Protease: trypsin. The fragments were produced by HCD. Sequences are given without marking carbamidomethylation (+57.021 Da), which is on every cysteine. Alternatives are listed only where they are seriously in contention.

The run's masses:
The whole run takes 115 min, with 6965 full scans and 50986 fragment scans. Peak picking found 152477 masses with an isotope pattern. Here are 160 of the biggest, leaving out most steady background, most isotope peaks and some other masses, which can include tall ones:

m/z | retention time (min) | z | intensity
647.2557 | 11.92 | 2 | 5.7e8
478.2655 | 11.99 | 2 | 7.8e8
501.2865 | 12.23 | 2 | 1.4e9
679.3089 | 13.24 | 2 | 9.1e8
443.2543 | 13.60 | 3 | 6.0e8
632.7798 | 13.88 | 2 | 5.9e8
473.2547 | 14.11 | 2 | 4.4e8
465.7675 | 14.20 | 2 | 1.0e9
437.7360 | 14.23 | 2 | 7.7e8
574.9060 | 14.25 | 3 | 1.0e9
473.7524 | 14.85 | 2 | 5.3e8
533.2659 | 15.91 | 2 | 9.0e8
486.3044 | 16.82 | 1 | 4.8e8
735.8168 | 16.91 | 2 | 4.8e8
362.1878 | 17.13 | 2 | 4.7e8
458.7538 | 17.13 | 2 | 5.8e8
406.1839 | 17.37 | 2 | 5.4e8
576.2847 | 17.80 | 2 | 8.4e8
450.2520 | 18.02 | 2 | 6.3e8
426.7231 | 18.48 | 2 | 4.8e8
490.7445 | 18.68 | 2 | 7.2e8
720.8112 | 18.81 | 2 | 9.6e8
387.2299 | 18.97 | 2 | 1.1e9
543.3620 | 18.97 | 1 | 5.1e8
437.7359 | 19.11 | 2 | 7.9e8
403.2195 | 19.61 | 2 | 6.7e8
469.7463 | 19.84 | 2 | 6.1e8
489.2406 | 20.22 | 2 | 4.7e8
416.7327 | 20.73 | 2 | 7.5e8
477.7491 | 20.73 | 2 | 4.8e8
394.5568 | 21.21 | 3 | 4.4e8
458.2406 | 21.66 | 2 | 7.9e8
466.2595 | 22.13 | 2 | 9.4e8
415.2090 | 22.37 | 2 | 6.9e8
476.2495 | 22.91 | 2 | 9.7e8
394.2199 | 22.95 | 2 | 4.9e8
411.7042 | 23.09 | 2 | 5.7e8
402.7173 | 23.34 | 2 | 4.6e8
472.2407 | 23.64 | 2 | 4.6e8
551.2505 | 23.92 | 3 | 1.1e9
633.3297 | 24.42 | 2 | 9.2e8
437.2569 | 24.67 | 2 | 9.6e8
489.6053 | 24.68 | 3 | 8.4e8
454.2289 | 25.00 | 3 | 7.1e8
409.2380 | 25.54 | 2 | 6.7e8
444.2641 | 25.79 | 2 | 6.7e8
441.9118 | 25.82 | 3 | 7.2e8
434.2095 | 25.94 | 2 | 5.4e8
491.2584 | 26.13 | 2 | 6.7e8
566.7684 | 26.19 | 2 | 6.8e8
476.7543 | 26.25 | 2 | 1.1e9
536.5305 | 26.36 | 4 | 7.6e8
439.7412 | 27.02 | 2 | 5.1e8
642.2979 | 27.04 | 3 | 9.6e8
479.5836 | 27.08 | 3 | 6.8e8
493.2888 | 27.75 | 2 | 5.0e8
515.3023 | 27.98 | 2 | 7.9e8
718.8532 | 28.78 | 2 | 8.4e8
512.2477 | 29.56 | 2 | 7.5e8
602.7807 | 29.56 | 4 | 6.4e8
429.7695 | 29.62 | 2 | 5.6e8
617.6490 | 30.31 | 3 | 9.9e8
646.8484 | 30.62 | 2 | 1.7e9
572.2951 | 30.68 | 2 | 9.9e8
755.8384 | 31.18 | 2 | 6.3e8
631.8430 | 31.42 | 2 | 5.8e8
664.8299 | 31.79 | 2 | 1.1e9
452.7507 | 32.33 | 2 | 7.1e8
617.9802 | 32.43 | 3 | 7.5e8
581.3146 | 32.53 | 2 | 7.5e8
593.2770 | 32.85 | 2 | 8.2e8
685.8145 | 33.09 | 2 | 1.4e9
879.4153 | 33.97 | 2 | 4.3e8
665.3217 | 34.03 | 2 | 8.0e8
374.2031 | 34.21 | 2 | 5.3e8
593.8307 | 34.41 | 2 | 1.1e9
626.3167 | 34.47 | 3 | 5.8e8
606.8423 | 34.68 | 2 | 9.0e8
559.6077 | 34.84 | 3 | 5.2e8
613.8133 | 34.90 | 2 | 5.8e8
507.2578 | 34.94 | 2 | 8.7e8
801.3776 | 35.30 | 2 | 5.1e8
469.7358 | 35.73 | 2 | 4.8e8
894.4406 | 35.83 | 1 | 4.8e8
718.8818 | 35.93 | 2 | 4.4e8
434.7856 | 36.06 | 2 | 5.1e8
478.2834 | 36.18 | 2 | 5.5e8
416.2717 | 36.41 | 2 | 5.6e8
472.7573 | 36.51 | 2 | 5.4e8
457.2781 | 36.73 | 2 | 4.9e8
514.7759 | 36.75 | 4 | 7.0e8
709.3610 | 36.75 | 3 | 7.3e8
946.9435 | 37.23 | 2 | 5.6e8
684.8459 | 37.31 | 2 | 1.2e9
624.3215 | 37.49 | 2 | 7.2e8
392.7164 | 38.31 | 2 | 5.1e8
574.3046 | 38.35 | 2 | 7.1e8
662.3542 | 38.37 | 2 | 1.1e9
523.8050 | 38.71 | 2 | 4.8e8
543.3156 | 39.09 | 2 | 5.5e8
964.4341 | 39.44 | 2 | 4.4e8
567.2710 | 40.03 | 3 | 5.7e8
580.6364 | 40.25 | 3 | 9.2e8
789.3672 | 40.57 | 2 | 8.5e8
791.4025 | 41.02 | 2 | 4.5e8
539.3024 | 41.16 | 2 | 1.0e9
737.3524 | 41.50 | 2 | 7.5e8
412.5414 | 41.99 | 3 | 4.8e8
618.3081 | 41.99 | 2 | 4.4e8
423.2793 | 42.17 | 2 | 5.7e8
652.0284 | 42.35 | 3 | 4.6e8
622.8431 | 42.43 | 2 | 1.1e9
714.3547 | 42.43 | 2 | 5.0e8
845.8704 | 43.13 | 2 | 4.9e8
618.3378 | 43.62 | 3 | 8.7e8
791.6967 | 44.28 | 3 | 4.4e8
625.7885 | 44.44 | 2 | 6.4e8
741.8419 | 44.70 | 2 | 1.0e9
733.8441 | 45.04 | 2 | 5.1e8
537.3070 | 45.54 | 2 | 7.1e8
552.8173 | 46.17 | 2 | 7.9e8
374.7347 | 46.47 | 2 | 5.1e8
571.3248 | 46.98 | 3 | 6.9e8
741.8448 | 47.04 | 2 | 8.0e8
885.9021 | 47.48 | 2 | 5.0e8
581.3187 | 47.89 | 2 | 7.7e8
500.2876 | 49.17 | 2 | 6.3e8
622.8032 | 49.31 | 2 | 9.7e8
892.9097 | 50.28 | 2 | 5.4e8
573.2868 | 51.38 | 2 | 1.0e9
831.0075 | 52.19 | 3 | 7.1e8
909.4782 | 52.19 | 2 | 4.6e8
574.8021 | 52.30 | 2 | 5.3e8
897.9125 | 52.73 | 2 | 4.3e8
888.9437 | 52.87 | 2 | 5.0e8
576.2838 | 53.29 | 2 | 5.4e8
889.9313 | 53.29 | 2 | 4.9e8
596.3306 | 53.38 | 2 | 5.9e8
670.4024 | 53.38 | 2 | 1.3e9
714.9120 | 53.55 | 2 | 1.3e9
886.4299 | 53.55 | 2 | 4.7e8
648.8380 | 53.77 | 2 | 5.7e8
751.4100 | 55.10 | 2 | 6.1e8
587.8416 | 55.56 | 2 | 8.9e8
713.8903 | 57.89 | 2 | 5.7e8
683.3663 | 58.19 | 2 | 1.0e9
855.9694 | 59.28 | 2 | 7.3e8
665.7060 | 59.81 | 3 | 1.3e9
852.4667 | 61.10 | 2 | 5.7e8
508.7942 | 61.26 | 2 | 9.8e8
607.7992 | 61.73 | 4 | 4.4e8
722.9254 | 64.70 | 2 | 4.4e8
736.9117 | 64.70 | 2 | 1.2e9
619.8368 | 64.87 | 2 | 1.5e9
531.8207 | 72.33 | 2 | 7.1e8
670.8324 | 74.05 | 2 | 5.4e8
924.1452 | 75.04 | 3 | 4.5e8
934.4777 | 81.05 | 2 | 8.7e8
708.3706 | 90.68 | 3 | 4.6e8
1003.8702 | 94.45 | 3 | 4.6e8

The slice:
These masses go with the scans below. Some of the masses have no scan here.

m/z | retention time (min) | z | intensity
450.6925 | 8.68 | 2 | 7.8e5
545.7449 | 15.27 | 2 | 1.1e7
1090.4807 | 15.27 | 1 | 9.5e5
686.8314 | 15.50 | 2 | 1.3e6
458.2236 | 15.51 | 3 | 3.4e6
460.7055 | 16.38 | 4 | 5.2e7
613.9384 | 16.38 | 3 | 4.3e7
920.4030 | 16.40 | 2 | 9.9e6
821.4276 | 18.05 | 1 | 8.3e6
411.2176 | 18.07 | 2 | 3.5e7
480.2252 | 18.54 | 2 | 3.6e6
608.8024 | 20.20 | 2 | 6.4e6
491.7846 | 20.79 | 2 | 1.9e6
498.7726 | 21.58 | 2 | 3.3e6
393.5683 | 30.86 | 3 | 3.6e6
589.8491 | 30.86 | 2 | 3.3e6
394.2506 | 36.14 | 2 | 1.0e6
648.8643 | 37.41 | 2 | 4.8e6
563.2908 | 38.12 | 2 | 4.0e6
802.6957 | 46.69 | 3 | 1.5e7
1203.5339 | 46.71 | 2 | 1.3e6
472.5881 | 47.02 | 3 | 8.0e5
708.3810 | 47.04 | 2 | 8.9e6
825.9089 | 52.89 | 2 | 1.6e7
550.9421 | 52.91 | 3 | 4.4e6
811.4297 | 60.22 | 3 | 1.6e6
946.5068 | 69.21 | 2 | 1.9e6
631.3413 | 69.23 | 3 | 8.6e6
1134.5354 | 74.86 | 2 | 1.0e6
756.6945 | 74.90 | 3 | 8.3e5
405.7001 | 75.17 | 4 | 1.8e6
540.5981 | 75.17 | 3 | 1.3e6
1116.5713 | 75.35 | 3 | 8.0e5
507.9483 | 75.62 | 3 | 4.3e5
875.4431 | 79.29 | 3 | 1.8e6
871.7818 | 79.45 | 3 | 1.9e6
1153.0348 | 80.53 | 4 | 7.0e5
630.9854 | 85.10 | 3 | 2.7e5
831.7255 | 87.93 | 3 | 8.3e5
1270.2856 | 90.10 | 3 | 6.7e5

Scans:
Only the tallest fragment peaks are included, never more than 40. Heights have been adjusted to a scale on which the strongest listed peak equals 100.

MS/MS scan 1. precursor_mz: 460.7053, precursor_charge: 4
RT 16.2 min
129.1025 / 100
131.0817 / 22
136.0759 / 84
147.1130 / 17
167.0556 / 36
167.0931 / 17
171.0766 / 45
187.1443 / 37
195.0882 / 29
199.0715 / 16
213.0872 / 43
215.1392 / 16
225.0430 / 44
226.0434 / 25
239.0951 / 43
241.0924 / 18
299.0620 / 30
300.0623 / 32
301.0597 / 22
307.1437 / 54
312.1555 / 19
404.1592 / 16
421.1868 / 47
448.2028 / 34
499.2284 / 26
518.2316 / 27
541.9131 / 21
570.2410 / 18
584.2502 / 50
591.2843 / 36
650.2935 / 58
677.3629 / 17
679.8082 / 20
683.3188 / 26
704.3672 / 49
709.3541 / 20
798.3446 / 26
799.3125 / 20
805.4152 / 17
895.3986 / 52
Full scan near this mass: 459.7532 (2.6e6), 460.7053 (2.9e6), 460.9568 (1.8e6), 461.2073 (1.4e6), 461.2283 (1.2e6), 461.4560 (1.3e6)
Call: ESAGHDGYKPDVYNCK (0.99)
Annotation: 129.10 = y1-H2O; 136.08 = imm(Y); 147.11 = y1; 167.09 = internal GH-CO; 195.09 = internal GH; 199.07 = b2-H2O; 213.09 = internal PD; 307.14 = y2; 312.16 = internal PDV; 404.16 = y3-NH3; 421.19 = y3; 448.20 = y7++; 499.23 = y12+++; 518.23 = y13+++; 541.91 = y14+++; 570.24 = b11-H2O++; 584.25 = y4; 679.81 = y11++; 683.32 = y5; 798.34 = y6; 895.40 = y7

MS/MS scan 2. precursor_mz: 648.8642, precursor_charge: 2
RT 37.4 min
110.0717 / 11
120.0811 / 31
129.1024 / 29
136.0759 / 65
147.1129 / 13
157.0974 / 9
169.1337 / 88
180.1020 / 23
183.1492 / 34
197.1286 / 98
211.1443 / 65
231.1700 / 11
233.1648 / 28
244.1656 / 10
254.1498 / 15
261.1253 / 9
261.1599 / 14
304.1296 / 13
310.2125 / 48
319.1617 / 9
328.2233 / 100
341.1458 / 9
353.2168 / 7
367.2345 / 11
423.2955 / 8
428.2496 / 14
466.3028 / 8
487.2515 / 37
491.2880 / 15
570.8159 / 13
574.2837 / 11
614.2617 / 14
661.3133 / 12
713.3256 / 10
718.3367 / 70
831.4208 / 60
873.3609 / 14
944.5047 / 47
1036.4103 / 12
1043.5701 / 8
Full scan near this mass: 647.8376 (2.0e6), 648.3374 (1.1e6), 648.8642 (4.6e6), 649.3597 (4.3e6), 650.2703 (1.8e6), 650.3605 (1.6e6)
Call: GVPVILGSSPAGDK (0.99)
Annotation: 129.10 = a2; 147.11 = y1; 157.10 = b2; 254.15 = b3; 310.21 = internal PVI; 319.16 = y3; 341.15 = internal PAGD; 353.22 = b4; 423.30 = internal PVIL; 466.30 = b5; 487.25 = y5; 570.82 = y12++; 574.28 = y6; 661.31 = y7; 718.34 = y8; 831.42 = y9; 944.50 = y10; 1043.57 = y11

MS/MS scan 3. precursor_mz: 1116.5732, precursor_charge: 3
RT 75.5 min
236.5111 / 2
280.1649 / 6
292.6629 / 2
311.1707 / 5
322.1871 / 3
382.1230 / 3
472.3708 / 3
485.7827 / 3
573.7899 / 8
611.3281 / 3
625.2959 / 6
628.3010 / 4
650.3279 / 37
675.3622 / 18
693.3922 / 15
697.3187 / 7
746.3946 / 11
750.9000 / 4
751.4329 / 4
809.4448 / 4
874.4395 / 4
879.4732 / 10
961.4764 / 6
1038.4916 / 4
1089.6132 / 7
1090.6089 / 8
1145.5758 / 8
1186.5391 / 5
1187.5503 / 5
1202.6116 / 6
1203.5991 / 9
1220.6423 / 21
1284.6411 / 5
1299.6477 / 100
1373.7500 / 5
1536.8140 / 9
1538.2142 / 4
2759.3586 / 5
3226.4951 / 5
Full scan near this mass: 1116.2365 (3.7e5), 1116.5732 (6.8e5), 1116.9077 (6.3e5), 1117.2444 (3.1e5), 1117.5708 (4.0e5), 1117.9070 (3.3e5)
Call: APVNPTIWPLMPTVSGADSLPGPSSQAPQQFR via the M+1 peak (0.90)
Annotation: 311.17 = internal PVN; 322.19 = y2; 650.33 = y12++; 675.36 = y5; 693.39 = b7; 746.39 = y6; 874.44 = y7; 879.47 = b8; 961.48 = y8; 1089.61 = b10; 1090.61 = b10 iso1; 1145.58 = y10; 1202.61 = y11; 1220.64 = b11; 1299.65 = y12

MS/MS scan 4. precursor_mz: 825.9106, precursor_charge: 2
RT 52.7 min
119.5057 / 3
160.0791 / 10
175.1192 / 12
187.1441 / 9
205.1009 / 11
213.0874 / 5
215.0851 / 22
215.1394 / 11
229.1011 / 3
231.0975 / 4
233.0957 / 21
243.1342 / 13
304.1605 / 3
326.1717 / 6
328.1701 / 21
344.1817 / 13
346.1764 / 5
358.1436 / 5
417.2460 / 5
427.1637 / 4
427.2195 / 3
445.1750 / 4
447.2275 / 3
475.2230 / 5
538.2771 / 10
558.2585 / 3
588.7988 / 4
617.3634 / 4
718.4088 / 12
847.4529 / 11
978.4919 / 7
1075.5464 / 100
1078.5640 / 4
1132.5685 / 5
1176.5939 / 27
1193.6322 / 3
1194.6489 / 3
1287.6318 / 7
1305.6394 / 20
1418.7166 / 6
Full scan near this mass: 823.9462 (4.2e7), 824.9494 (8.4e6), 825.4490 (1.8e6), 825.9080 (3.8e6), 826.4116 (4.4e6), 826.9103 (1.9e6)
Call: MTIETPMETTVLER (0.99)
Annotation: 175.12 = y1; 187.14 = internal TI-CO; 205.10 = a2; 213.09 = internal ET-H2O; 215.09 = b2-H2O; 215.14 = internal TI; 229.10 = internal PM; 231.10 = internal ET; 233.10 = b2; 243.13 = internal IE; 304.16 = y2; 326.17 = internal TIE-H2O; 328.17 = b3-H2O; 344.18 = internal TIE; 346.18 = b3; 358.14 = internal PME; 417.25 = y3; 447.23 = a4; 475.22 = b4; 538.28 = y9++; 558.26 = b5-H2O; 588.80 = y10++; 617.36 = y5; 718.41 = y6; 847.45 = y7; 978.49 = y8; 1075.55 = y9; 1176.59 = y10; 1287.63 = y11-H2O; 1305.64 = y11; 1418.72 = y12

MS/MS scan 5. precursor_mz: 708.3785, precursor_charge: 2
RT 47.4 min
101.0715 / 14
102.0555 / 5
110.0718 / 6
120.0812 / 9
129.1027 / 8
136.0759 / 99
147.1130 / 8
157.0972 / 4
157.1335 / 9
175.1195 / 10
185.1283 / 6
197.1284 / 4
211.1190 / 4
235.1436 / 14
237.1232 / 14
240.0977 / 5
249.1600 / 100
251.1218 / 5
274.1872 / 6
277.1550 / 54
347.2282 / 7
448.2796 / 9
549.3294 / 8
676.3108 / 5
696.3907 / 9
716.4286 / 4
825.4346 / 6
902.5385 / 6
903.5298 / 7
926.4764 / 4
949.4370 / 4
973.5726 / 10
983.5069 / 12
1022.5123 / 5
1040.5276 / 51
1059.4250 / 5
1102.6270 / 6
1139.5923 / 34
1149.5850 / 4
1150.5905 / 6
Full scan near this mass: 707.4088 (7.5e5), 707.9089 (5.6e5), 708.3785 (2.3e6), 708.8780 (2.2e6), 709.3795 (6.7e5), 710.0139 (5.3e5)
Call: LYVGGTEFTTSIK (0.99)
Annotation: 102.06 = imm(E); 120.08 = imm(F); 129.10 = y1-H2O; 136.08 = imm(Y); 147.11 = y1; 157.10 = internal VG; 249.16 = a2; 277.16 = b2; 347.23 = y3; 448.28 = y4; 549.33 = y5; 696.39 = y6; 825.43 = y7; 926.48 = y8; 983.51 = y9; 1022.51 = y10-H2O; 1040.53 = y10; 1139.59 = y11

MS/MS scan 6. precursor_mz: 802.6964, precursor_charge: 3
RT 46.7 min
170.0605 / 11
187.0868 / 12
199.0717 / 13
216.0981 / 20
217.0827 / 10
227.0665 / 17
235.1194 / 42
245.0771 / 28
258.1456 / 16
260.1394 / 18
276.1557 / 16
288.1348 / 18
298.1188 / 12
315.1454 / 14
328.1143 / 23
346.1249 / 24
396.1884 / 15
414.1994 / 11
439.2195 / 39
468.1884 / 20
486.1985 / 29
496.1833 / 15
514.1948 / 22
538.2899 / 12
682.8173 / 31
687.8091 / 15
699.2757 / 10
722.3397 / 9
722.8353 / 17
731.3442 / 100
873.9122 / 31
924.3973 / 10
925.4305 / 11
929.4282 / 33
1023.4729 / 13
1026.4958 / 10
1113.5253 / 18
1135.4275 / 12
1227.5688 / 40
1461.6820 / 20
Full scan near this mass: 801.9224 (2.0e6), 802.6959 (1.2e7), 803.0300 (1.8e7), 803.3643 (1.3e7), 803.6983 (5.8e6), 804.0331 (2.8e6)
Call: EDTWQGLDPHNSTMQQVYEK (0.99)
Annotation: 217.08 = a2; 227.07 = b2-H2O; 235.12 = internal PH; 245.08 = b2; 258.15 = y2-H2O; 260.14 = internal TW-CO; 276.16 = y2; 288.13 = internal TW; 315.15 = internal WQ; 328.11 = b3-H2O; 346.12 = b3; 414.20 = internal QGLD; 439.22 = y3; 514.19 = b4-H2O; 538.29 = y4; 682.82 = y11++; 699.28 = b6-H2O; 722.34 = y12-H2O++; 722.84 = y12-NH3++; 731.34 = y12++; 873.91 = y15++; 929.43 = y16-NH3++; 1026.50 = y8; 1113.53 = y9; 1227.57 = y10; 1461.68 = y12

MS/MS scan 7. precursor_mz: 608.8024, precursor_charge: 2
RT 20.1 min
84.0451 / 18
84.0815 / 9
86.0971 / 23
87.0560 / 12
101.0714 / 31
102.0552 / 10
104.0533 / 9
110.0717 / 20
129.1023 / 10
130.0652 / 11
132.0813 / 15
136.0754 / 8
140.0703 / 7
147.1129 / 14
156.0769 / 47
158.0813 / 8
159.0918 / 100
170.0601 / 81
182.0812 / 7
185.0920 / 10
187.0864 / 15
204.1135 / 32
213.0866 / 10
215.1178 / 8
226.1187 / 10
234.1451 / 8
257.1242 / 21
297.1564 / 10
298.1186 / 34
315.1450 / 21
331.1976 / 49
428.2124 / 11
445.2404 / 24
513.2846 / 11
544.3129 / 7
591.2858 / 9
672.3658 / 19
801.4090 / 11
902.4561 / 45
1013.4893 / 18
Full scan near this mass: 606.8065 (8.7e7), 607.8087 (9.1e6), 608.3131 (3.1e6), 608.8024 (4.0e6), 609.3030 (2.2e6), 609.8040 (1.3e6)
Call: WQTEGAVNPSK (0.99)
Annotation: 84.05 = imm(E-H2O); 84.08 = imm(K-NH3); 87.06 = imm(N); 101.07 = imm(Q); 102.06 = imm(E); 129.10 = y1-H2O; 147.11 = y1; 159.09 = imm(W); 185.09 = internal PS; 234.15 = y2; 298.12 = b2-NH3; 315.15 = b2; 331.20 = y3; 428.21 = y4-NH3; 445.24 = y4; 544.31 = y5; 672.37 = y7; 801.41 = y8; 902.46 = y9; 1013.49 = y10-NH3

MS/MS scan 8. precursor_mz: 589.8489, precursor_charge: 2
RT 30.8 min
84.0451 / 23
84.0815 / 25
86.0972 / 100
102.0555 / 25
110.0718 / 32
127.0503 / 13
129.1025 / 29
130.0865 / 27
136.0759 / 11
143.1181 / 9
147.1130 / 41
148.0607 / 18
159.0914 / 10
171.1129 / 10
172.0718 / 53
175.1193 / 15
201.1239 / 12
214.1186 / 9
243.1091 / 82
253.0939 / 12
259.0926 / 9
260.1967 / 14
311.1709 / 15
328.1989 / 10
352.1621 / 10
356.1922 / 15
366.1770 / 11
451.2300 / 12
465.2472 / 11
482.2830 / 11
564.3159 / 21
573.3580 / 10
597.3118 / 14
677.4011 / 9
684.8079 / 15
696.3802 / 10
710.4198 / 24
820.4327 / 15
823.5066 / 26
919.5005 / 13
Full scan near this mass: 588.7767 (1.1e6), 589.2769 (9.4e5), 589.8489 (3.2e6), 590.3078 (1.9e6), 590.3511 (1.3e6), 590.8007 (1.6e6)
Call: GNAIIHDVVIK (0.99)
Annotation: 84.08 = imm(K-NH3); 86.10 = imm(L/I); 110.07 = imm(H); 129.10 = y1-H2O; 130.09 = y1-NH3; 147.11 = y1; 172.07 = b2; 243.11 = b3; 253.09 = internal HD; 260.20 = y2; 328.20 = a4; 352.16 = internal HDV; 356.19 = b4; 366.18 = internal IHD; 451.23 = internal HDVV; 465.25 = internal IHDV; 573.36 = y5; 710.42 = y6; 820.43 = b8; 823.51 = y7; 919.50 = b9

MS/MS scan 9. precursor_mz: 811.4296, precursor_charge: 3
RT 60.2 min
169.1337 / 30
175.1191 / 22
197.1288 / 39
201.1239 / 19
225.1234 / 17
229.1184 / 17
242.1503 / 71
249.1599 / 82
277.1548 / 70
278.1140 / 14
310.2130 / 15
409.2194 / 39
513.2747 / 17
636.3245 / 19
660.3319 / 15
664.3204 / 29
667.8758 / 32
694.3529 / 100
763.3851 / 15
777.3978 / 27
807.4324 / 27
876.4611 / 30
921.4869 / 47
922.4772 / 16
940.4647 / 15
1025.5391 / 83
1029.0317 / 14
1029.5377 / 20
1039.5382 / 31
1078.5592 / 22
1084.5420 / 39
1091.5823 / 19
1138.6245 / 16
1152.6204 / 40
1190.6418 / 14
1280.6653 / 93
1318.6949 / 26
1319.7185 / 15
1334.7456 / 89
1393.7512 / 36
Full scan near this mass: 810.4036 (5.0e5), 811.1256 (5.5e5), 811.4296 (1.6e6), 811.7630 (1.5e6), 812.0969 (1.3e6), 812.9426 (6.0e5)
Call: IYVAQNNHVLPVYNLGLDAYR (0.99)
Annotation: 169.13 = internal PV-CO; 175.12 = y1; 197.13 = internal PV; 201.12 = internal LD-CO; 229.12 = internal LD; 249.16 = a2; 277.15 = b2; 278.11 = internal YN; 310.21 = internal VLP; 409.22 = y3; 694.35 = y6; 807.43 = y7; 921.49 = y8; 940.46 = b8; 1029.03 = y18++; 1029.54 = y18++ iso1; 1039.54 = b9; 1078.56 = y19++; 1084.54 = y9; 1152.62 = b10; 1280.67 = y11; 1393.75 = y12

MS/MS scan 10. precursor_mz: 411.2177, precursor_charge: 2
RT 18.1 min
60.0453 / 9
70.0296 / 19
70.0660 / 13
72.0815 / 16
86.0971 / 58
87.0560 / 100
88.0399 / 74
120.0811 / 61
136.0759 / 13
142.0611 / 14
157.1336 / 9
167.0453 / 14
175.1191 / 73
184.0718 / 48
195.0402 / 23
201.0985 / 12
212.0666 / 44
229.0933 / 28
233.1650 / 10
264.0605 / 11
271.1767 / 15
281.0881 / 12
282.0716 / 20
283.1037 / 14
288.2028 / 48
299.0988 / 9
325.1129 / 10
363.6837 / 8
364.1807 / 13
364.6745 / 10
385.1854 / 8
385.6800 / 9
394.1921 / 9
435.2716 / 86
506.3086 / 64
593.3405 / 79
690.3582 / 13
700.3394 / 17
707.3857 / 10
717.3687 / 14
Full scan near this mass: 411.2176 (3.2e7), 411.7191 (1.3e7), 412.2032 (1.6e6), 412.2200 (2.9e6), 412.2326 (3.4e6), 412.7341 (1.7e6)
Call: NNSAFLR (0.99)
Annotation: 60.05 = imm(S); 86.10 = imm(L/I); 87.06 = a1; 120.08 = imm(F); 175.12 = y1; 201.10 = a2; 212.07 = b2-NH3; 229.09 = b2; 271.18 = y2-NH3; 288.20 = y2; 299.10 = b3-NH3; 435.27 = y3; 506.31 = y4; 593.34 = y5; 690.36 = y6-NH3; 707.39 = y6

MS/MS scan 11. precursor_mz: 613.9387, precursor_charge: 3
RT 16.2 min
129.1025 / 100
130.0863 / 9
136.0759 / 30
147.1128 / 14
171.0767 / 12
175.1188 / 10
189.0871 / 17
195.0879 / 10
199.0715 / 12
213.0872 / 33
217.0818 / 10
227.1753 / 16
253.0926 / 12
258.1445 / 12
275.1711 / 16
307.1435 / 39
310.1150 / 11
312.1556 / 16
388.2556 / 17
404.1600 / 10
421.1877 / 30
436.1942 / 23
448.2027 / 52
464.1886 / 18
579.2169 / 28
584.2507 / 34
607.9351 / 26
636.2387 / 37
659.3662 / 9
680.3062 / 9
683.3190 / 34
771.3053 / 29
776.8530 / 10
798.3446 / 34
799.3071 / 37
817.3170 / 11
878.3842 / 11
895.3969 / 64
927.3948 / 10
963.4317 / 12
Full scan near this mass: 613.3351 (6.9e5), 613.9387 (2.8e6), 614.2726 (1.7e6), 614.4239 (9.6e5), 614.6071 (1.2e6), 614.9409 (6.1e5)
Same neutral mass as scan 1, in a different charge state and at about the same time. Recurring here: scan 1's y1, y2, y3, y4, y5, y6, y7 and y7++.
Call: ESAGHDGYKPDVYNCK (0.99)
Annotation: 129.10 = y1-H2O; 130.09 = y1-NH3; 136.08 = imm(Y); 147.11 = y1; 189.09 = a2; 195.09 = internal GH; 199.07 = b2-H2O; 213.09 = internal PD; 217.08 = b2; 253.09 = internal HD; 307.14 = y2; 310.12 = internal GHD; 312.16 = internal PDV; 404.16 = y3-NH3; 421.19 = y3; 448.20 = y7++; 464.19 = b5-H2O; 579.22 = b6-H2O; 584.25 = y4; 607.94 = parent-H2O+++; 636.24 = b7-H2O; 683.32 = y5; 776.85 = y13++; 798.34 = y6; 799.31 = b8-H2O; 817.32 = b8; 895.40 = y7; 927.39 = b9-H2O

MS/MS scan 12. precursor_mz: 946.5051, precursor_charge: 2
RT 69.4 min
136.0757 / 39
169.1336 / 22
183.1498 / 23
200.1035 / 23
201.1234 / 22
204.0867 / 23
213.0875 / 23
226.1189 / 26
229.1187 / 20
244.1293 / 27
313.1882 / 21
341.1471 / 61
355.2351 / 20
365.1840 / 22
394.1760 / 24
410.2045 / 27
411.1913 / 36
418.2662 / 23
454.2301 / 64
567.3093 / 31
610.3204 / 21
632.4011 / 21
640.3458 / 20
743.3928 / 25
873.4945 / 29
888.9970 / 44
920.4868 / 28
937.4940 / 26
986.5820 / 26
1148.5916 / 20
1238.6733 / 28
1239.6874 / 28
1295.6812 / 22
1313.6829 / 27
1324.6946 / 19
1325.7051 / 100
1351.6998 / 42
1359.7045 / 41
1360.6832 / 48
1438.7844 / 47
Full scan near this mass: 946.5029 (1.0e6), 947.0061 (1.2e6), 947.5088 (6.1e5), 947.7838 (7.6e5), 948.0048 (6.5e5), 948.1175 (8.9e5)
Call: DPQLISHDILIMVNQR (0.99)
Annotation: 201.12 = internal IS; 213.09 = b2; 226.12 = internal PQ; 229.12 = internal DI; 341.15 = b3; 355.24 = internal QLI; 454.23 = b4; 567.31 = b5; 743.39 = y6-NH3; 873.49 = y7; 889.00 = y15++; 937.49 = parent-H2O++; 986.58 = y8; 1238.67 = y10; 1239.69 = y10 iso1; 1325.71 = y11; 1359.70 = b12-NH3; 1438.78 = y12

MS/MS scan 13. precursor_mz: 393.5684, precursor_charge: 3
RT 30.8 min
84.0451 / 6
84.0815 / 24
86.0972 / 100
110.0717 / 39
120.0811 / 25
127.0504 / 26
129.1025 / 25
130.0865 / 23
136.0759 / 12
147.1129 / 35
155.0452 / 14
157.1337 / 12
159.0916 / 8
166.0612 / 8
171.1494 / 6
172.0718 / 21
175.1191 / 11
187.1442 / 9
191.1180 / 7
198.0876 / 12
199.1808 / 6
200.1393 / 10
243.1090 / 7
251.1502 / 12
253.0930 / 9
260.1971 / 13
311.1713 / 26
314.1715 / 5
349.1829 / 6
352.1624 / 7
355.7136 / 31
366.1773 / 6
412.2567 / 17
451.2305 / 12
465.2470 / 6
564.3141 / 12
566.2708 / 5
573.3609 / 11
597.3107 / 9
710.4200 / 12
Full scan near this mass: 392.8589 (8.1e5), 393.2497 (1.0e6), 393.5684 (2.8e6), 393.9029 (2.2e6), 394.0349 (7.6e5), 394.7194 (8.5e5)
Same neutral mass as scan 8, at another charge and at about the same time. Shared peaks include that scan's b2, b3, y1, y2, y5 and y6.
Call: GNAIIHDVVIK (0.99)
Annotation: 84.08 = imm(K-NH3); 86.10 = imm(L/I); 110.07 = imm(H); 129.10 = y1-H2O; 130.09 = y1-NH3; 147.11 = y1; 155.05 = b2-NH3; 172.07 = b2; 243.11 = b3; 251.15 = internal IH; 253.09 = internal HD; 260.20 = y2; 314.17 = internal DVV; 352.16 = internal HDV; 355.71 = y6++; 366.18 = internal IHD; 412.26 = y7++; 451.23 = internal HDVV; 465.25 = internal IHDV; 573.36 = y5; 710.42 = y6

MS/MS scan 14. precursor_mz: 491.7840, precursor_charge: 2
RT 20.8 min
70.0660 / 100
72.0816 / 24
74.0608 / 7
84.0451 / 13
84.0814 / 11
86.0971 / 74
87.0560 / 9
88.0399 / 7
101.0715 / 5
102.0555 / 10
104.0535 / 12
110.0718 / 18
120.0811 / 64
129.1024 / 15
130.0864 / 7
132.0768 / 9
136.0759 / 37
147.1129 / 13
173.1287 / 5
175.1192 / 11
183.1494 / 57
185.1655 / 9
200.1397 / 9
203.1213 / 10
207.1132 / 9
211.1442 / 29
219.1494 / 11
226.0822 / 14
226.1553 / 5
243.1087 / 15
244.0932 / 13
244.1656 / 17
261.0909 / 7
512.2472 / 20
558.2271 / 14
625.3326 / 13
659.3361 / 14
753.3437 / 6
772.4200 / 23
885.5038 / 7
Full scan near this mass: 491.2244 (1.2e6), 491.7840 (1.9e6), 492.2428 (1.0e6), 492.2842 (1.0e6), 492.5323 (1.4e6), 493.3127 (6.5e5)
Call: PLLAENTPK (0.90)
Annotation: 70.07 = imm(P); 74.06 = imm(T); 84.05 = imm(E-H2O); 84.08 = imm(K-NH3); 86.10 = imm(L/I); 87.06 = imm(N); 102.06 = imm(E); 129.10 = y1-H2O; 130.09 = y1-NH3; 147.11 = y1; 183.15 = a2; 211.14 = b2; 226.08 = internal EN-H2O; 226.16 = y2-H2O; 244.09 = internal EN; 244.17 = y2; 659.34 = y6; 772.42 = y7; 885.50 = y8

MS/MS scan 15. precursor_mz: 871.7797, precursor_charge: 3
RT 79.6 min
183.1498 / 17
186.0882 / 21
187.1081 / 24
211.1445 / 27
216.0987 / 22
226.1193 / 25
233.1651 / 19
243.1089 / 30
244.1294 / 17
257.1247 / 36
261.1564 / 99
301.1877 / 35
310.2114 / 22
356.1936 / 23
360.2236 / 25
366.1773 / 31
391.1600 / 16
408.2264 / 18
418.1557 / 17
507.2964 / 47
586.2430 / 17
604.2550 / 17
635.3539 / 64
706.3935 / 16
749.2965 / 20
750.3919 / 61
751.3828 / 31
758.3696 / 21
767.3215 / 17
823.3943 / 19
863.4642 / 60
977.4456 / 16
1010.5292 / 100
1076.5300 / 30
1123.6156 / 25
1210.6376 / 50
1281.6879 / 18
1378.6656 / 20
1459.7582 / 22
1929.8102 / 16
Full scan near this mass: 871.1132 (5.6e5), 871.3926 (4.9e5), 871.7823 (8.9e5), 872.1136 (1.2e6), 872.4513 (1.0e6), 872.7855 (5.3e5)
Call: SVNTSDYPLVAGQASIFLDGAFVNK (0.99)
Annotation: 183.15 = internal PL-CO; 186.09 = internal GQ; 187.11 = b2; 211.14 = internal PL; 216.10 = internal NT; 244.13 = y2-NH3; 257.12 = internal AGQ; 261.16 = y2; 310.21 = internal PLV; 356.19 = internal VAGQ; 360.22 = y3; 391.16 = internal DGAF; 418.16 = internal NTSD; 507.30 = y4; 586.24 = b6-H2O; 604.26 = b6; 635.35 = y6; 767.32 = b7; 863.46 = y8; 977.45 = b9; 1010.53 = y9; 1076.53 = b10; 1123.62 = y10; 1210.64 = y11; 1281.69 = y12

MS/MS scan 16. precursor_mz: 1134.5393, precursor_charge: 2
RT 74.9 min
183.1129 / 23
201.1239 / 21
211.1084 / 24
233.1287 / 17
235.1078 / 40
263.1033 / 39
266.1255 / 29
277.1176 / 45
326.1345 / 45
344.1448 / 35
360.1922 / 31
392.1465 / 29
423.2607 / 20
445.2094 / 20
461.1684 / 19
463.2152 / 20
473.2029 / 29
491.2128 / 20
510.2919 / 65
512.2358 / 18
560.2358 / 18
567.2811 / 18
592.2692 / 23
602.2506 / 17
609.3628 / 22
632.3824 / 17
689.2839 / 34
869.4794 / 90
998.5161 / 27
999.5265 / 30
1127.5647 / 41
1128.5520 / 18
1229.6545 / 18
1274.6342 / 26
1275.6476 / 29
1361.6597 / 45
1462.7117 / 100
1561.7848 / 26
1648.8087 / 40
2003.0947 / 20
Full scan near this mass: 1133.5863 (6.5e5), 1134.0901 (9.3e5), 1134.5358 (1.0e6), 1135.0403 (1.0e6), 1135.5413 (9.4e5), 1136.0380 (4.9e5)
Call: EVDFESVTSFEEPYVSYIK (0.99)
Annotation: 201.12 = a2; 211.11 = b2-H2O; 235.11 = internal SF; 263.10 = internal DF; 277.12 = internal FE; 326.13 = b3-H2O; 344.14 = b3; 360.19 = internal PYV; 392.15 = internal DFE; 423.26 = y3; 473.20 = b4-H2O; 491.21 = b4; 510.29 = y4; 602.25 = b5-H2O; 609.36 = y5; 689.28 = b6-H2O; 869.48 = y7; 998.52 = y8; 999.53 = y8 iso1; 1127.56 = y9; 1274.63 = y10; 1275.65 = y10 iso1; 1361.66 = y11; 1462.71 = y12; 1561.78 = y13; 1648.81 = y14

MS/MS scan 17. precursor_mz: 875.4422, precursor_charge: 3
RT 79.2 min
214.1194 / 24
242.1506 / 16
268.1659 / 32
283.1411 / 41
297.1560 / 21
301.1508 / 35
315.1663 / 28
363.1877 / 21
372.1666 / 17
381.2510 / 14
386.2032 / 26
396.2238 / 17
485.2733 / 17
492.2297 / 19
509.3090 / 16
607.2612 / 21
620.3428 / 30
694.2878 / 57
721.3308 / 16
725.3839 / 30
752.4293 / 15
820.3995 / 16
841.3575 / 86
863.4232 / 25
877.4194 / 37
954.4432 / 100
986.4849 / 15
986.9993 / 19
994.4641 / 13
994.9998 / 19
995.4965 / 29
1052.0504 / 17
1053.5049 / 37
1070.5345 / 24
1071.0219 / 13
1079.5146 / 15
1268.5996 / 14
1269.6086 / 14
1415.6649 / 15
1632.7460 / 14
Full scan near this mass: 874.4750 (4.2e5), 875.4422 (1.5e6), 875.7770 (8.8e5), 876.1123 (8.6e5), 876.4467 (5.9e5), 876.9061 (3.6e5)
Call: VNSIAPGIIQTDFSQVLFSDESEK (0.99)
Annotation: 214.12 = b2; 242.15 = internal IQ; 268.17 = internal PGI; 283.14 = b3-H2O; 297.16 = internal NSI-H2O; 301.15 = b3; 315.17 = internal NSI; 363.19 = y3; 381.25 = internal PGII; 386.20 = internal NSIA; 396.22 = b4-H2O; 485.27 = b5; 492.23 = y4; 509.31 = internal PGIIQ; 607.26 = y5; 694.29 = y6; 752.43 = b8; 841.36 = y7; 954.44 = y8; 1053.50 = y9; 1070.53 = y19++; 1268.60 = y11; 1269.61 = y11 iso1; 1415.66 = y12
Likely also present: NAWPQAYLSVQEVIDCSGAGTCVMGGEPGGVYK, 4+, precursor 875.91. Ions: 372.17 = b3; 620.34 = y6; 863.42 = y9; 994.46 = y10

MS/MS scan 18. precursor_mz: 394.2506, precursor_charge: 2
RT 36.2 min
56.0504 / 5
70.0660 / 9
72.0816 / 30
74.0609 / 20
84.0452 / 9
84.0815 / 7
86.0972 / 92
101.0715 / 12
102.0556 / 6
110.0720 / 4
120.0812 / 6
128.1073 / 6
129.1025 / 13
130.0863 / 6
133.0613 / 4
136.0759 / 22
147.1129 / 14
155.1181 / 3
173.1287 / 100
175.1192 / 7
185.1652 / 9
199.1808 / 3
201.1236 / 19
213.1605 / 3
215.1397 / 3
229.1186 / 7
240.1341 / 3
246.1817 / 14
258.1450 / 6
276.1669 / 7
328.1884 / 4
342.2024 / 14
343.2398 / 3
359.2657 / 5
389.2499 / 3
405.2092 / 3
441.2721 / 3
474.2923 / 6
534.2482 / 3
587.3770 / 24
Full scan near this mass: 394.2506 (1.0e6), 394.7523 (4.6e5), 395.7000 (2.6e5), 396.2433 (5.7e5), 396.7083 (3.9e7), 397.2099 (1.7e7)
Call: TVLDIVK (0.50); TVIDLVK (0.50)
Annotation, assuming the first: 72.08 = imm(V); 74.06 = a1; 84.08 = imm(K-NH3); 86.10 = imm(L/I); 129.10 = y1-H2O; 130.09 = y1-NH3; 147.11 = y1; 173.13 = a2; 185.17 = internal VL-CO; 201.12 = b2; 213.16 = internal VL; 229.12 = internal LD; 246.18 = y2; 328.19 = internal VLD; 342.20 = internal LDI; 359.27 = y3; 441.27 = internal VLDI; 474.29 = y4; 587.38 = y5

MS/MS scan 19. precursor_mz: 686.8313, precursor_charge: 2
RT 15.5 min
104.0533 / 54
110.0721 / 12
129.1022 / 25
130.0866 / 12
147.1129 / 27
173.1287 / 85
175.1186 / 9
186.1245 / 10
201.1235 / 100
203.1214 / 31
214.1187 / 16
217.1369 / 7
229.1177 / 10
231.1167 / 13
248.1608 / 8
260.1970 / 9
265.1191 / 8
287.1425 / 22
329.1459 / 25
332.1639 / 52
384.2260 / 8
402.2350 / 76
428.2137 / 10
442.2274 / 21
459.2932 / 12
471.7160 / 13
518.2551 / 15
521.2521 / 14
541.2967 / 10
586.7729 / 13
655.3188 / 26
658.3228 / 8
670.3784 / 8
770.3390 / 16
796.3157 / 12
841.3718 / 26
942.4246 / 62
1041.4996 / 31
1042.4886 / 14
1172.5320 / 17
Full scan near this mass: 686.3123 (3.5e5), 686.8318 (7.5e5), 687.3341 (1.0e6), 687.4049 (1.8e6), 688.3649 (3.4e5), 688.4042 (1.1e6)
Call: SLMVTADHGNAEK (0.99)
Annotation: 104.05 = imm(M); 110.07 = imm(H); 129.10 = y1-H2O; 130.09 = y1-NH3; 147.11 = y1; 173.13 = a2; 201.12 = b2; 203.12 = internal MV-CO; 231.12 = internal MV; 332.16 = b3; 471.72 = y9++; 518.26 = y5; 521.25 = y10++; 586.77 = y11++; 655.32 = y6; 770.34 = y7; 841.37 = y8; 942.42 = y9; 1041.50 = y10; 1172.53 = y11

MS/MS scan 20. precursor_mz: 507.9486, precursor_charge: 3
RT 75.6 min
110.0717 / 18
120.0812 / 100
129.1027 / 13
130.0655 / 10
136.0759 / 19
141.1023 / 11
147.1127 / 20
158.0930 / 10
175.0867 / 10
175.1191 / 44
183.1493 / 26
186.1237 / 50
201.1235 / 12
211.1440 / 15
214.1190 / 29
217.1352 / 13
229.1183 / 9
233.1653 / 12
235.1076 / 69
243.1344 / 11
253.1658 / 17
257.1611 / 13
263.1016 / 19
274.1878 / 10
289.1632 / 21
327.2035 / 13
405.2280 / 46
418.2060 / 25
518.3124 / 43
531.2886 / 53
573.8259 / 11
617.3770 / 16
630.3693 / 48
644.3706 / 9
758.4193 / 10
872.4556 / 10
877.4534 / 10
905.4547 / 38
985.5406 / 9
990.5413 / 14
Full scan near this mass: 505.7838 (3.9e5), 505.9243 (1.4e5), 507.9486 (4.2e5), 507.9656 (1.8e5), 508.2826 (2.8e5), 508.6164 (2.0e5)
Call: DFLRPFEVIMVR (0.99)
Annotation: 120.08 = imm(F); 158.09 = y1-NH3; 175.12 = y1; 201.12 = internal EV-CO; 229.12 = internal EV; 235.11 = a2; 257.16 = y2-NH3; 263.10 = b2; 274.19 = y2; 405.23 = y3; 518.31 = y4; 573.83 = y9++; 617.38 = y5; 630.37 = y10++; 877.45 = a7; 905.45 = b7; 990.54 = y8

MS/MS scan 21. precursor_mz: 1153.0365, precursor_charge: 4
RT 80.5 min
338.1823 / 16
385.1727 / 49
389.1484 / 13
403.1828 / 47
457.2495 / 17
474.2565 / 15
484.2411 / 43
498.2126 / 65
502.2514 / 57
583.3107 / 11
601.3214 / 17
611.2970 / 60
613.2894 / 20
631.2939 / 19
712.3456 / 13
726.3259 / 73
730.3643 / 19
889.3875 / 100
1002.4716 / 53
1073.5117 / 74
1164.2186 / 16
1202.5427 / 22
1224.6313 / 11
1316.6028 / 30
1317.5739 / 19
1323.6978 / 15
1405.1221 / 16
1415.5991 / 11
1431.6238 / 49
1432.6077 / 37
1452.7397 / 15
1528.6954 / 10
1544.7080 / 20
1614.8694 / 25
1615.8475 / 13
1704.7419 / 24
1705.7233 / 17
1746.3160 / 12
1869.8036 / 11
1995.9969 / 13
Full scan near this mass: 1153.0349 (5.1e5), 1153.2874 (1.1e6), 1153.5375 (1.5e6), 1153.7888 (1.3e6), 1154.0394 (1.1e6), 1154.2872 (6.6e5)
Call: VSDTVVEPYNATLSVHQLVENTDETYCIDNEALYDICYR (0.90)
Annotation: 338.18 = y2; 385.17 = b4-H2O; 389.15 = internal CID; 403.18 = b4; 474.26 = a5; 484.24 = b5-H2O; 498.21 = y3; 502.25 = b5; 583.31 = b6-H2O; 601.32 = b6; 611.30 = y4; 712.35 = b7-H2O; 726.33 = y5; 730.36 = b7; 889.39 = y6; 1002.47 = y7; 1073.51 = y8; 1202.54 = y9; 1316.60 = y10; 1431.62 = y11; 1544.71 = y12; 1704.74 = y13

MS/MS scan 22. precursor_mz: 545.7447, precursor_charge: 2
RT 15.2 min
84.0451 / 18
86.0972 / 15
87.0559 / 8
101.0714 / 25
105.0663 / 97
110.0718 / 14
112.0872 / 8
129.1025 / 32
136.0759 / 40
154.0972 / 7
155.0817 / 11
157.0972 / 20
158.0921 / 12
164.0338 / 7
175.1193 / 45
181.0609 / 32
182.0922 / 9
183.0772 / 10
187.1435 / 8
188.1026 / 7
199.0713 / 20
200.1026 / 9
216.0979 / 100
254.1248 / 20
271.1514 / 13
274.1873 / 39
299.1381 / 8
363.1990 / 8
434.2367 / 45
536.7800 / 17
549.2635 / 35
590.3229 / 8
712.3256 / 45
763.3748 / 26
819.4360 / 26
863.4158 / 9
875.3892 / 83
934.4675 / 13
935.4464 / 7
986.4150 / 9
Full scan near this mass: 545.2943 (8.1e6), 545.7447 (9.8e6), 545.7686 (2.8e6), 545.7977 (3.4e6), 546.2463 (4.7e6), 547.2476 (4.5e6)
Call: SQYYDATSR (0.99)
Annotation: 84.05 = imm(Q-NH3); 101.07 = imm(Q); 112.09 = imm(R-NH3); 136.08 = imm(Y); 158.09 = y1-NH3; 175.12 = y1; 188.10 = a2; 199.07 = b2-NH3; 216.10 = b2; 363.20 = y3; 434.24 = y4; 549.26 = y5; 712.33 = y6; 875.39 = y7; 986.42 = y8-NH3

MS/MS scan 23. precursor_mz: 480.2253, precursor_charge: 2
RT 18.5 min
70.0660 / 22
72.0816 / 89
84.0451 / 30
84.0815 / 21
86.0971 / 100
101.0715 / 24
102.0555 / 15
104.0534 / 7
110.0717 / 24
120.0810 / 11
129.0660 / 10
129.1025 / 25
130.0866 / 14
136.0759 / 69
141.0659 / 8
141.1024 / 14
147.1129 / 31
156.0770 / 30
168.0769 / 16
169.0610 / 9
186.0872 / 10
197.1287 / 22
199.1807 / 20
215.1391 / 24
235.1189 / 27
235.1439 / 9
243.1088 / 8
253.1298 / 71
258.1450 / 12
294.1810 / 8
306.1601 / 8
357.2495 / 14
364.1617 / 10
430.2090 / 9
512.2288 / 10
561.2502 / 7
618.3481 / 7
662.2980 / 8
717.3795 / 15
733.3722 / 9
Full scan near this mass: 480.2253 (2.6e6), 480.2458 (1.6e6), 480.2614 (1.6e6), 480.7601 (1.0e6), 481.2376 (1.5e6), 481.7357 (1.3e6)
Call: QGYVMQPH (0.98)
Annotation: 70.07 = imm(P); 72.08 = imm(V); 84.05 = imm(Q-NH3); 101.07 = a1; 104.05 = imm(M); 110.07 = imm(H); 136.08 = imm(Y); 156.08 = y1; 168.08 = b2-H2O; 169.06 = b2-NH3; 186.09 = b2; 235.12 = y2-H2O; 253.13 = y2; 364.16 = y3-NH3; 430.21 = b4-H2O; 512.23 = y4; 561.25 = b5-H2O

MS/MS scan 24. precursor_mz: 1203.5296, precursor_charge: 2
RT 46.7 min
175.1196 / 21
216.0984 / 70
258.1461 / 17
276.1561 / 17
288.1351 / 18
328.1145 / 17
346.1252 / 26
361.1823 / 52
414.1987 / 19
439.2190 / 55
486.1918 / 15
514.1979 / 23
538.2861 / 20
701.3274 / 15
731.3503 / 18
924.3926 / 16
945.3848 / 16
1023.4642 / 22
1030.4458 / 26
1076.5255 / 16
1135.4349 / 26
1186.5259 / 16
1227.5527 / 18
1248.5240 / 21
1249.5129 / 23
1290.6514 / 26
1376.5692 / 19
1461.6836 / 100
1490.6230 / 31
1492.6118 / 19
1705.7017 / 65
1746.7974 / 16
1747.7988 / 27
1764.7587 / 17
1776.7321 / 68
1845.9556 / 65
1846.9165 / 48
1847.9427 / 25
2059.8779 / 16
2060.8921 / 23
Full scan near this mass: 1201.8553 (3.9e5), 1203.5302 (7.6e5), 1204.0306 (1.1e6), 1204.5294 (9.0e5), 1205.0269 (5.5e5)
Same neutral mass as scan 6, at another charge and at about the same time. Shared peaks include that scan's b3, y2, y3, y4, y10, y12 and y12++.
Call: EDTWQGLDPHNSTMQQVYEK (0.90)
Annotation: 258.15 = y2-H2O; 276.16 = y2; 328.11 = b3-H2O; 346.13 = b3; 414.20 = internal QGLD; 439.22 = y3; 514.20 = b4-H2O; 538.29 = y4; 731.35 = y12++; 945.38 = b8; 1227.55 = y10; 1461.68 = y12; 1746.80 = y15; 1747.80 = y15 iso1

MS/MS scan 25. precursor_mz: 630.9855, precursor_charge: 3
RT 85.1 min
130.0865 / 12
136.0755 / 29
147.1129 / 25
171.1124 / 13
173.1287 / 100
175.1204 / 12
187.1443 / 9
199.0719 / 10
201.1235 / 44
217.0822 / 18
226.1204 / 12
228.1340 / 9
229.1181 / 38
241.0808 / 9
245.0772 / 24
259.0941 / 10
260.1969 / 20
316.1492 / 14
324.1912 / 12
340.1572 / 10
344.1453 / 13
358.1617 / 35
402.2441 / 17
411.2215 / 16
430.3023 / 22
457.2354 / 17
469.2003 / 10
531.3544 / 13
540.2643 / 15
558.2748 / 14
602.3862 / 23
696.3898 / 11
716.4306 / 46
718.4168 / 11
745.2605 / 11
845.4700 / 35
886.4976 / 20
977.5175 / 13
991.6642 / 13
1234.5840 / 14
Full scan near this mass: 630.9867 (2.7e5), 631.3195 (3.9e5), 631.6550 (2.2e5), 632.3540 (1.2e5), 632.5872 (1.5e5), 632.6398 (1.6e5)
Call: SIIDEVEEMENATAVLK (0.99)
Annotation: 130.09 = y1-NH3; 147.11 = y1; 171.11 = internal AV; 173.13 = a2; 201.12 = b2; 217.08 = internal DE-CO; 229.12 = internal ID; 241.08 = internal EE-H2O; 245.08 = internal DE; 259.09 = internal EE; 260.20 = y2; 344.15 = internal DEV; 358.16 = internal IDE; 411.22 = b4-H2O; 430.30 = y4; 531.35 = y5; 540.26 = b5-H2O; 558.27 = b5; 602.39 = y6; 716.43 = y7; 845.47 = y8

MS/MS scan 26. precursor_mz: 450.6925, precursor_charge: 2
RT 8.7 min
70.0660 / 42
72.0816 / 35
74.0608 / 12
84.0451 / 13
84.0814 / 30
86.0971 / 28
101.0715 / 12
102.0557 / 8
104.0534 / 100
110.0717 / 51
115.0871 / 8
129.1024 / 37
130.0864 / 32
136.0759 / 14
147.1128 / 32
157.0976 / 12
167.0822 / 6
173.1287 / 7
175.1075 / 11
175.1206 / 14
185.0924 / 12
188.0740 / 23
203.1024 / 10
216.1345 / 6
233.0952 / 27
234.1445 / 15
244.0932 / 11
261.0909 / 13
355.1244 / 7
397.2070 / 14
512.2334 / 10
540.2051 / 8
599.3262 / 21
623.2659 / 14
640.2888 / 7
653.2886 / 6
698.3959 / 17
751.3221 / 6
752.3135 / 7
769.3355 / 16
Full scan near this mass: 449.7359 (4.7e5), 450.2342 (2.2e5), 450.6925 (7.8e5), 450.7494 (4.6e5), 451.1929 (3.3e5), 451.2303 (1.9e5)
Call: MEQDYSK (0.99)
Annotation: 84.05 = imm(E-H2O); 84.08 = imm(K-NH3); 101.07 = imm(Q); 102.06 = imm(E); 104.05 = imm(M); 129.10 = y1-H2O; 130.09 = y1-NH3; 136.08 = imm(Y); 147.11 = y1; 216.13 = y2-H2O; 233.10 = a2; 234.14 = y2; 244.09 = internal QD; 261.09 = b2; 397.21 = y3; 512.23 = y4; 623.27 = y5-NH3; 640.29 = y5; 751.32 = y6-H2O; 752.31 = y6-NH3; 769.34 = y6

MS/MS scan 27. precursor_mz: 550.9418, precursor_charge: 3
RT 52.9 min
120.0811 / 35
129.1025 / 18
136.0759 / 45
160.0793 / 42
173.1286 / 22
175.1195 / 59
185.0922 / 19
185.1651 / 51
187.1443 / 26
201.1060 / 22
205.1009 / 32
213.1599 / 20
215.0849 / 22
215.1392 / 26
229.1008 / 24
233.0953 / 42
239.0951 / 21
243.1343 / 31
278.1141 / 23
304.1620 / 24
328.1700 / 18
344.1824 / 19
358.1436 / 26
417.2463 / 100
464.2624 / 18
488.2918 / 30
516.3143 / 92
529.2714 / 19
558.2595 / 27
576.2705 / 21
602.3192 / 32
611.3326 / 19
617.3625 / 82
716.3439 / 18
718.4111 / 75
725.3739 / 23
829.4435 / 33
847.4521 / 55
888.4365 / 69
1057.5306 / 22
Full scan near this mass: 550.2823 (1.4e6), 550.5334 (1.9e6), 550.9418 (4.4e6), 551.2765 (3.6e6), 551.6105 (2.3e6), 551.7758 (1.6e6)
Same neutral mass as scan 4, in a different charge state and at about the same time. Recurring here: scan 4's b2, y1, y2, y3, y5, y6 and y7.
Call: MTIETPMETTVLER (0.99)
Annotation: 175.12 = y1; 185.17 = internal VL-CO; 187.14 = internal TI-CO; 201.11 = internal PM-CO; 205.10 = a2; 213.16 = internal VL; 215.08 = b2-H2O; 215.14 = internal TI; 229.10 = internal PM; 233.10 = b2; 243.13 = internal IE; 304.16 = y2; 328.17 = b3-H2O; 344.18 = internal TIE; 358.14 = internal PME; 417.25 = y3; 516.31 = y4; 529.27 = y9-H2O++; 558.26 = b5-H2O; 576.27 = b5; 617.36 = y5; 718.41 = y6; 829.44 = y7-H2O; 847.45 = y7; 1057.53 = y9-H2O

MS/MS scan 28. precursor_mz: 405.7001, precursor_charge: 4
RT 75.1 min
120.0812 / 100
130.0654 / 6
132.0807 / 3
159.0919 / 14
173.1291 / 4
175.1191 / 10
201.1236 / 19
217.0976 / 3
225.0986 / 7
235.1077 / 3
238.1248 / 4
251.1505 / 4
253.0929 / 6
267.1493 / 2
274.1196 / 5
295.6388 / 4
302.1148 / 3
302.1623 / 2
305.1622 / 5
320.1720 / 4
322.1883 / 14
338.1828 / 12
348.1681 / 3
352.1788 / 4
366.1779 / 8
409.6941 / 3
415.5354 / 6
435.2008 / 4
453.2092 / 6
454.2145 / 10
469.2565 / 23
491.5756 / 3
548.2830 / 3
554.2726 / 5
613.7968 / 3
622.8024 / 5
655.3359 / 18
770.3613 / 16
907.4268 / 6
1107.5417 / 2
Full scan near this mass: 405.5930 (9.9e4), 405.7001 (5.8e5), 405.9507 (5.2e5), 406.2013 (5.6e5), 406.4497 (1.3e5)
Call: FDLHSIHDWFFR (0.99)
Annotation: 120.08 = imm(F); 159.09 = imm(W); 173.13 = internal SI-CO; 175.12 = y1; 201.12 = internal SI; 225.10 = internal HS; 235.11 = a2; 251.15 = internal LH; 253.09 = internal HD; 274.12 = internal DW-CO; 302.11 = internal DW; 305.16 = y2-NH3; 320.17 = internal LHS-H2O; 322.19 = y2; 338.18 = internal LHS; 366.18 = internal DLH; 415.54 = y9+++; 453.21 = internal DLHS; 454.21 = y6++; 469.26 = y3; 491.58 = y11+++; 554.27 = y8++; 613.80 = y9-H2O++; 622.80 = y9++; 655.34 = y4; 770.36 = y5; 907.43 = y6; 1107.54 = y8

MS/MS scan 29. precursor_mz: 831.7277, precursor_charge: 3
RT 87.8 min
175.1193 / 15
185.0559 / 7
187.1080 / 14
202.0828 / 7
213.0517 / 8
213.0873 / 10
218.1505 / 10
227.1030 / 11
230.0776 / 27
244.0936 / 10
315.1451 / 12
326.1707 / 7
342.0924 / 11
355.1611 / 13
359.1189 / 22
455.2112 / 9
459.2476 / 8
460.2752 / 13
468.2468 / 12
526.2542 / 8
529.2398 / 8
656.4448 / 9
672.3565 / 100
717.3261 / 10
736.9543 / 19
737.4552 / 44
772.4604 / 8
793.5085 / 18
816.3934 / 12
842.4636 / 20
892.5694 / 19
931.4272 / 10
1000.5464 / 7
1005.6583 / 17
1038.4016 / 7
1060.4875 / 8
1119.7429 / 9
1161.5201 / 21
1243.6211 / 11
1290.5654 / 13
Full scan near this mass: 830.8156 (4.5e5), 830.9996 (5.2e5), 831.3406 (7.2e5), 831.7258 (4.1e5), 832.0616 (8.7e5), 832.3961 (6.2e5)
Call: DVWQCFSDIVASDQGIPDLEAK (0.90)
Annotation: 187.11 = a2; 218.15 = y2; 326.17 = internal IPD; 455.21 = internal PDLE; 460.28 = y4; 526.25 = internal PDLEA; 529.24 = b4; 672.36 = y6; 842.46 = y8; 1038.40 = b8; 1243.62 = y12
Likely also present: DNEFMTADNYETEDVEEFHR, 3+, precursor 831.01. Ions: 175.12 = y1; 230.08 = b2; 359.12 = b3; 459.25 = y3; 931.43 = y7; 1161.52 = y9; 1290.57 = y10

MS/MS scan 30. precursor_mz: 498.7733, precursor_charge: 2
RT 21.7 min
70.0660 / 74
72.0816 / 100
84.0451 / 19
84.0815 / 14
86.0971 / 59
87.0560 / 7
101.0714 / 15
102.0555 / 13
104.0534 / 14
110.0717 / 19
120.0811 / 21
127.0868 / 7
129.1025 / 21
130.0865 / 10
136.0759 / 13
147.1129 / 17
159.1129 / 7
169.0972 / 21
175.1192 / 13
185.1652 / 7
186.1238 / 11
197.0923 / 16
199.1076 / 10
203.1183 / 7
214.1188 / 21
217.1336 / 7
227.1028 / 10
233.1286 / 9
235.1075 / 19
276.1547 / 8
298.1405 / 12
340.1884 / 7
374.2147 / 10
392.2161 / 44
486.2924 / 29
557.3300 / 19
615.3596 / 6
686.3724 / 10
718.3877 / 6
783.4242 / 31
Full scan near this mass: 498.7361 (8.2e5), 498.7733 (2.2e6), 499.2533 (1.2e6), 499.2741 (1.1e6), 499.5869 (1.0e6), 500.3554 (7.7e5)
Call: VNPEAPLEK (0.99)
Annotation: 70.07 = imm(P); 72.08 = imm(V); 84.05 = imm(E-H2O); 84.08 = imm(K-NH3); 86.10 = imm(L/I); 87.06 = imm(N); 102.06 = imm(E); 129.10 = y1-H2O; 130.09 = y1-NH3; 147.11 = y1; 169.10 = internal AP; 186.12 = a2; 197.09 = b2-NH3; 199.11 = internal PE-CO; 214.12 = b2; 227.10 = internal PE; 276.15 = y2; 298.14 = internal PEA; 340.19 = internal PLE; 392.22 = y7++; 486.29 = y4; 557.33 = y5; 686.37 = y6; 783.42 = y7

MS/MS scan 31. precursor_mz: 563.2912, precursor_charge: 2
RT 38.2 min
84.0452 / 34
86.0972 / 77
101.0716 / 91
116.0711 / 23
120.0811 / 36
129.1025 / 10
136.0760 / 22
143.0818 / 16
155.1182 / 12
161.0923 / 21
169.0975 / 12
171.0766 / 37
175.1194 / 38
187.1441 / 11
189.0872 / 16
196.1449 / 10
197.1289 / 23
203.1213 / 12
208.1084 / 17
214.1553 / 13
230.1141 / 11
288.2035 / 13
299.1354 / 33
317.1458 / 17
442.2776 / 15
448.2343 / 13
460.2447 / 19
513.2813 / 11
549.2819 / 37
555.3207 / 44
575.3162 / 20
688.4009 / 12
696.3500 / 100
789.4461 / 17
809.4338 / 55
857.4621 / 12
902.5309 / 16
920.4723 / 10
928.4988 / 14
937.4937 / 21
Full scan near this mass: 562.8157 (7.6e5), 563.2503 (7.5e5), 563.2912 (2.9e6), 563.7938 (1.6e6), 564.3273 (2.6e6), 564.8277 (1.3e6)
Call: STQIFTCLR (0.99)
Annotation: 84.05 = imm(Q-NH3); 86.10 = imm(L/I); 101.07 = imm(Q); 120.08 = imm(F); 161.09 = a2; 171.08 = b2-H2O; 175.12 = y1; 189.09 = b2; 230.11 = internal TQ; 288.20 = y2; 299.14 = b3-H2O; 317.15 = b3; 448.23 = y3; 460.24 = y7-H2O++; 549.28 = y4; 696.35 = y5; 809.43 = y6; 920.47 = y7-NH3; 937.49 = y7

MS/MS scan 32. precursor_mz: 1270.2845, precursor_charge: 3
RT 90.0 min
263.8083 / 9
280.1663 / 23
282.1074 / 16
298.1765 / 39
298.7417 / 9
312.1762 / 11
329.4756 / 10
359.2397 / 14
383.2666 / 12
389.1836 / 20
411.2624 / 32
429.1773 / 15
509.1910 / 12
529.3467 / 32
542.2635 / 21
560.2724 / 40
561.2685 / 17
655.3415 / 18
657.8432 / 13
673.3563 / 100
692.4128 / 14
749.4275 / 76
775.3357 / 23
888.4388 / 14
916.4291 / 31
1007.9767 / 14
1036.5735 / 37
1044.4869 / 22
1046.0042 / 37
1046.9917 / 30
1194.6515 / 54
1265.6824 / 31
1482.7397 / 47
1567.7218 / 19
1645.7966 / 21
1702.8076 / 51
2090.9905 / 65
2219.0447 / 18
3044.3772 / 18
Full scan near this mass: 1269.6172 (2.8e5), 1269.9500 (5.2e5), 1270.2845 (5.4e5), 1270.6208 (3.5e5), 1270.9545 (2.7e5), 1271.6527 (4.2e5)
Call: FDPSLIPEMGSMGLLGAPYQGYGCAGTSTVGYGLIAR via the M+2 peak (0.90)
Annotation: 280.17 = internal PSL-H2O; 298.18 = internal PSL; 359.24 = y3; 389.18 = internal PYQ; 411.26 = internal PSLI; 429.18 = b4-H2O; 529.35 = y5; 542.26 = b5-H2O; 560.27 = b5; 655.34 = b6-H2O; 673.36 = b6; 692.41 = y6; 749.43 = y7; 1036.57 = y10; 1046.00 = y20++; 1194.65 = y12; 1265.68 = y13; 1482.74 = y15; 1567.72 = y31++; 1645.80 = b16; 1702.81 = y17; 2090.99 = y20; 2219.04 = y22

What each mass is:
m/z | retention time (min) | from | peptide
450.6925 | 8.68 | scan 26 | MEQDYSK
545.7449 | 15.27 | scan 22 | SQYYDATSR
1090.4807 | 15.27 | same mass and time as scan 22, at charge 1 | SQYYDATSR
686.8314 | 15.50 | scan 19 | SLMVTADHGNAEK
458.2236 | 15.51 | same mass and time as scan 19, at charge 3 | SLMVTADHGNAEK
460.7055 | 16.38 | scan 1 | ESAGHDGYKPDVYNCK
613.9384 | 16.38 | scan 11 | ESAGHDGYKPDVYNCK
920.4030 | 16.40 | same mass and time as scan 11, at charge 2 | ESAGHDGYKPDVYNCK
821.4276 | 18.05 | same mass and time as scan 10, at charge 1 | NNSAFLR
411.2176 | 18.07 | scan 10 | NNSAFLR
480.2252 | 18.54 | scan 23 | QGYVMQPH
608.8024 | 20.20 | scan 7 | WQTEGAVNPSK
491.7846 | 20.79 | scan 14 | PLLAENTPK
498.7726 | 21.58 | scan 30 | VNPEAPLEK
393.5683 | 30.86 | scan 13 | GNAIIHDVVIK
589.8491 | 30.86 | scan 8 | GNAIIHDVVIK
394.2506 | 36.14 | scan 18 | TVLDIVK (I or L uncertain)
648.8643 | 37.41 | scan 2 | GVPVILGSSPAGDK
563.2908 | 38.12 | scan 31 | STQIFTCLR
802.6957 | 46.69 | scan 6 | EDTWQGLDPHNSTMQQVYEK
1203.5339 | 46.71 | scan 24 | EDTWQGLDPHNSTMQQVYEK
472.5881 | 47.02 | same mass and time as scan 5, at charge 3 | LYVGGTEFTTSIK
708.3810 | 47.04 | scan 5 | LYVGGTEFTTSIK
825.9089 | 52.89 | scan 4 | MTIETPMETTVLER
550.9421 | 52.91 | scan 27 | MTIETPMETTVLER
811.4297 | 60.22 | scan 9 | IYVAQNNHVLPVYNLGLDAYR
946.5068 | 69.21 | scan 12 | DPQLISHDILIMVNQR
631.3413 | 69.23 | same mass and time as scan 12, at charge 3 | DPQLISHDILIMVNQR
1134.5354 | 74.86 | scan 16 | EVDFESVTSFEEPYVSYIK
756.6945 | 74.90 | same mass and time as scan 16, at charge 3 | EVDFESVTSFEEPYVSYIK
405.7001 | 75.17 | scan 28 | FDLHSIHDWFFR
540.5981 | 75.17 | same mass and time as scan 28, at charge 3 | FDLHSIHDWFFR
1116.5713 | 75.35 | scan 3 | APVNPTIWPLMPTVSGADSLPGPSSQAPQQFR via the M+1 peak
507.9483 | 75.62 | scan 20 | DFLRPFEVIMVR
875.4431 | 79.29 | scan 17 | VNSIAPGIIQTDFSQVLFSDESEK
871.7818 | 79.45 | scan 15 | SVNTSDYPLVAGQASIFLDGAFVNK
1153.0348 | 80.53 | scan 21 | VSDTVVEPYNATLSVHQLVENTDETYCIDNEALYDICYR
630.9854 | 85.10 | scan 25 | SIIDEVEEMENATAVLK
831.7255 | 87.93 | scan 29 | DVWQCFSDIVASDQGIPDLEAK
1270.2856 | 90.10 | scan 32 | FDPSLIPEMGSMGLLGAPYQGYGCAGTSTVGYGLIAR via the M+2 peak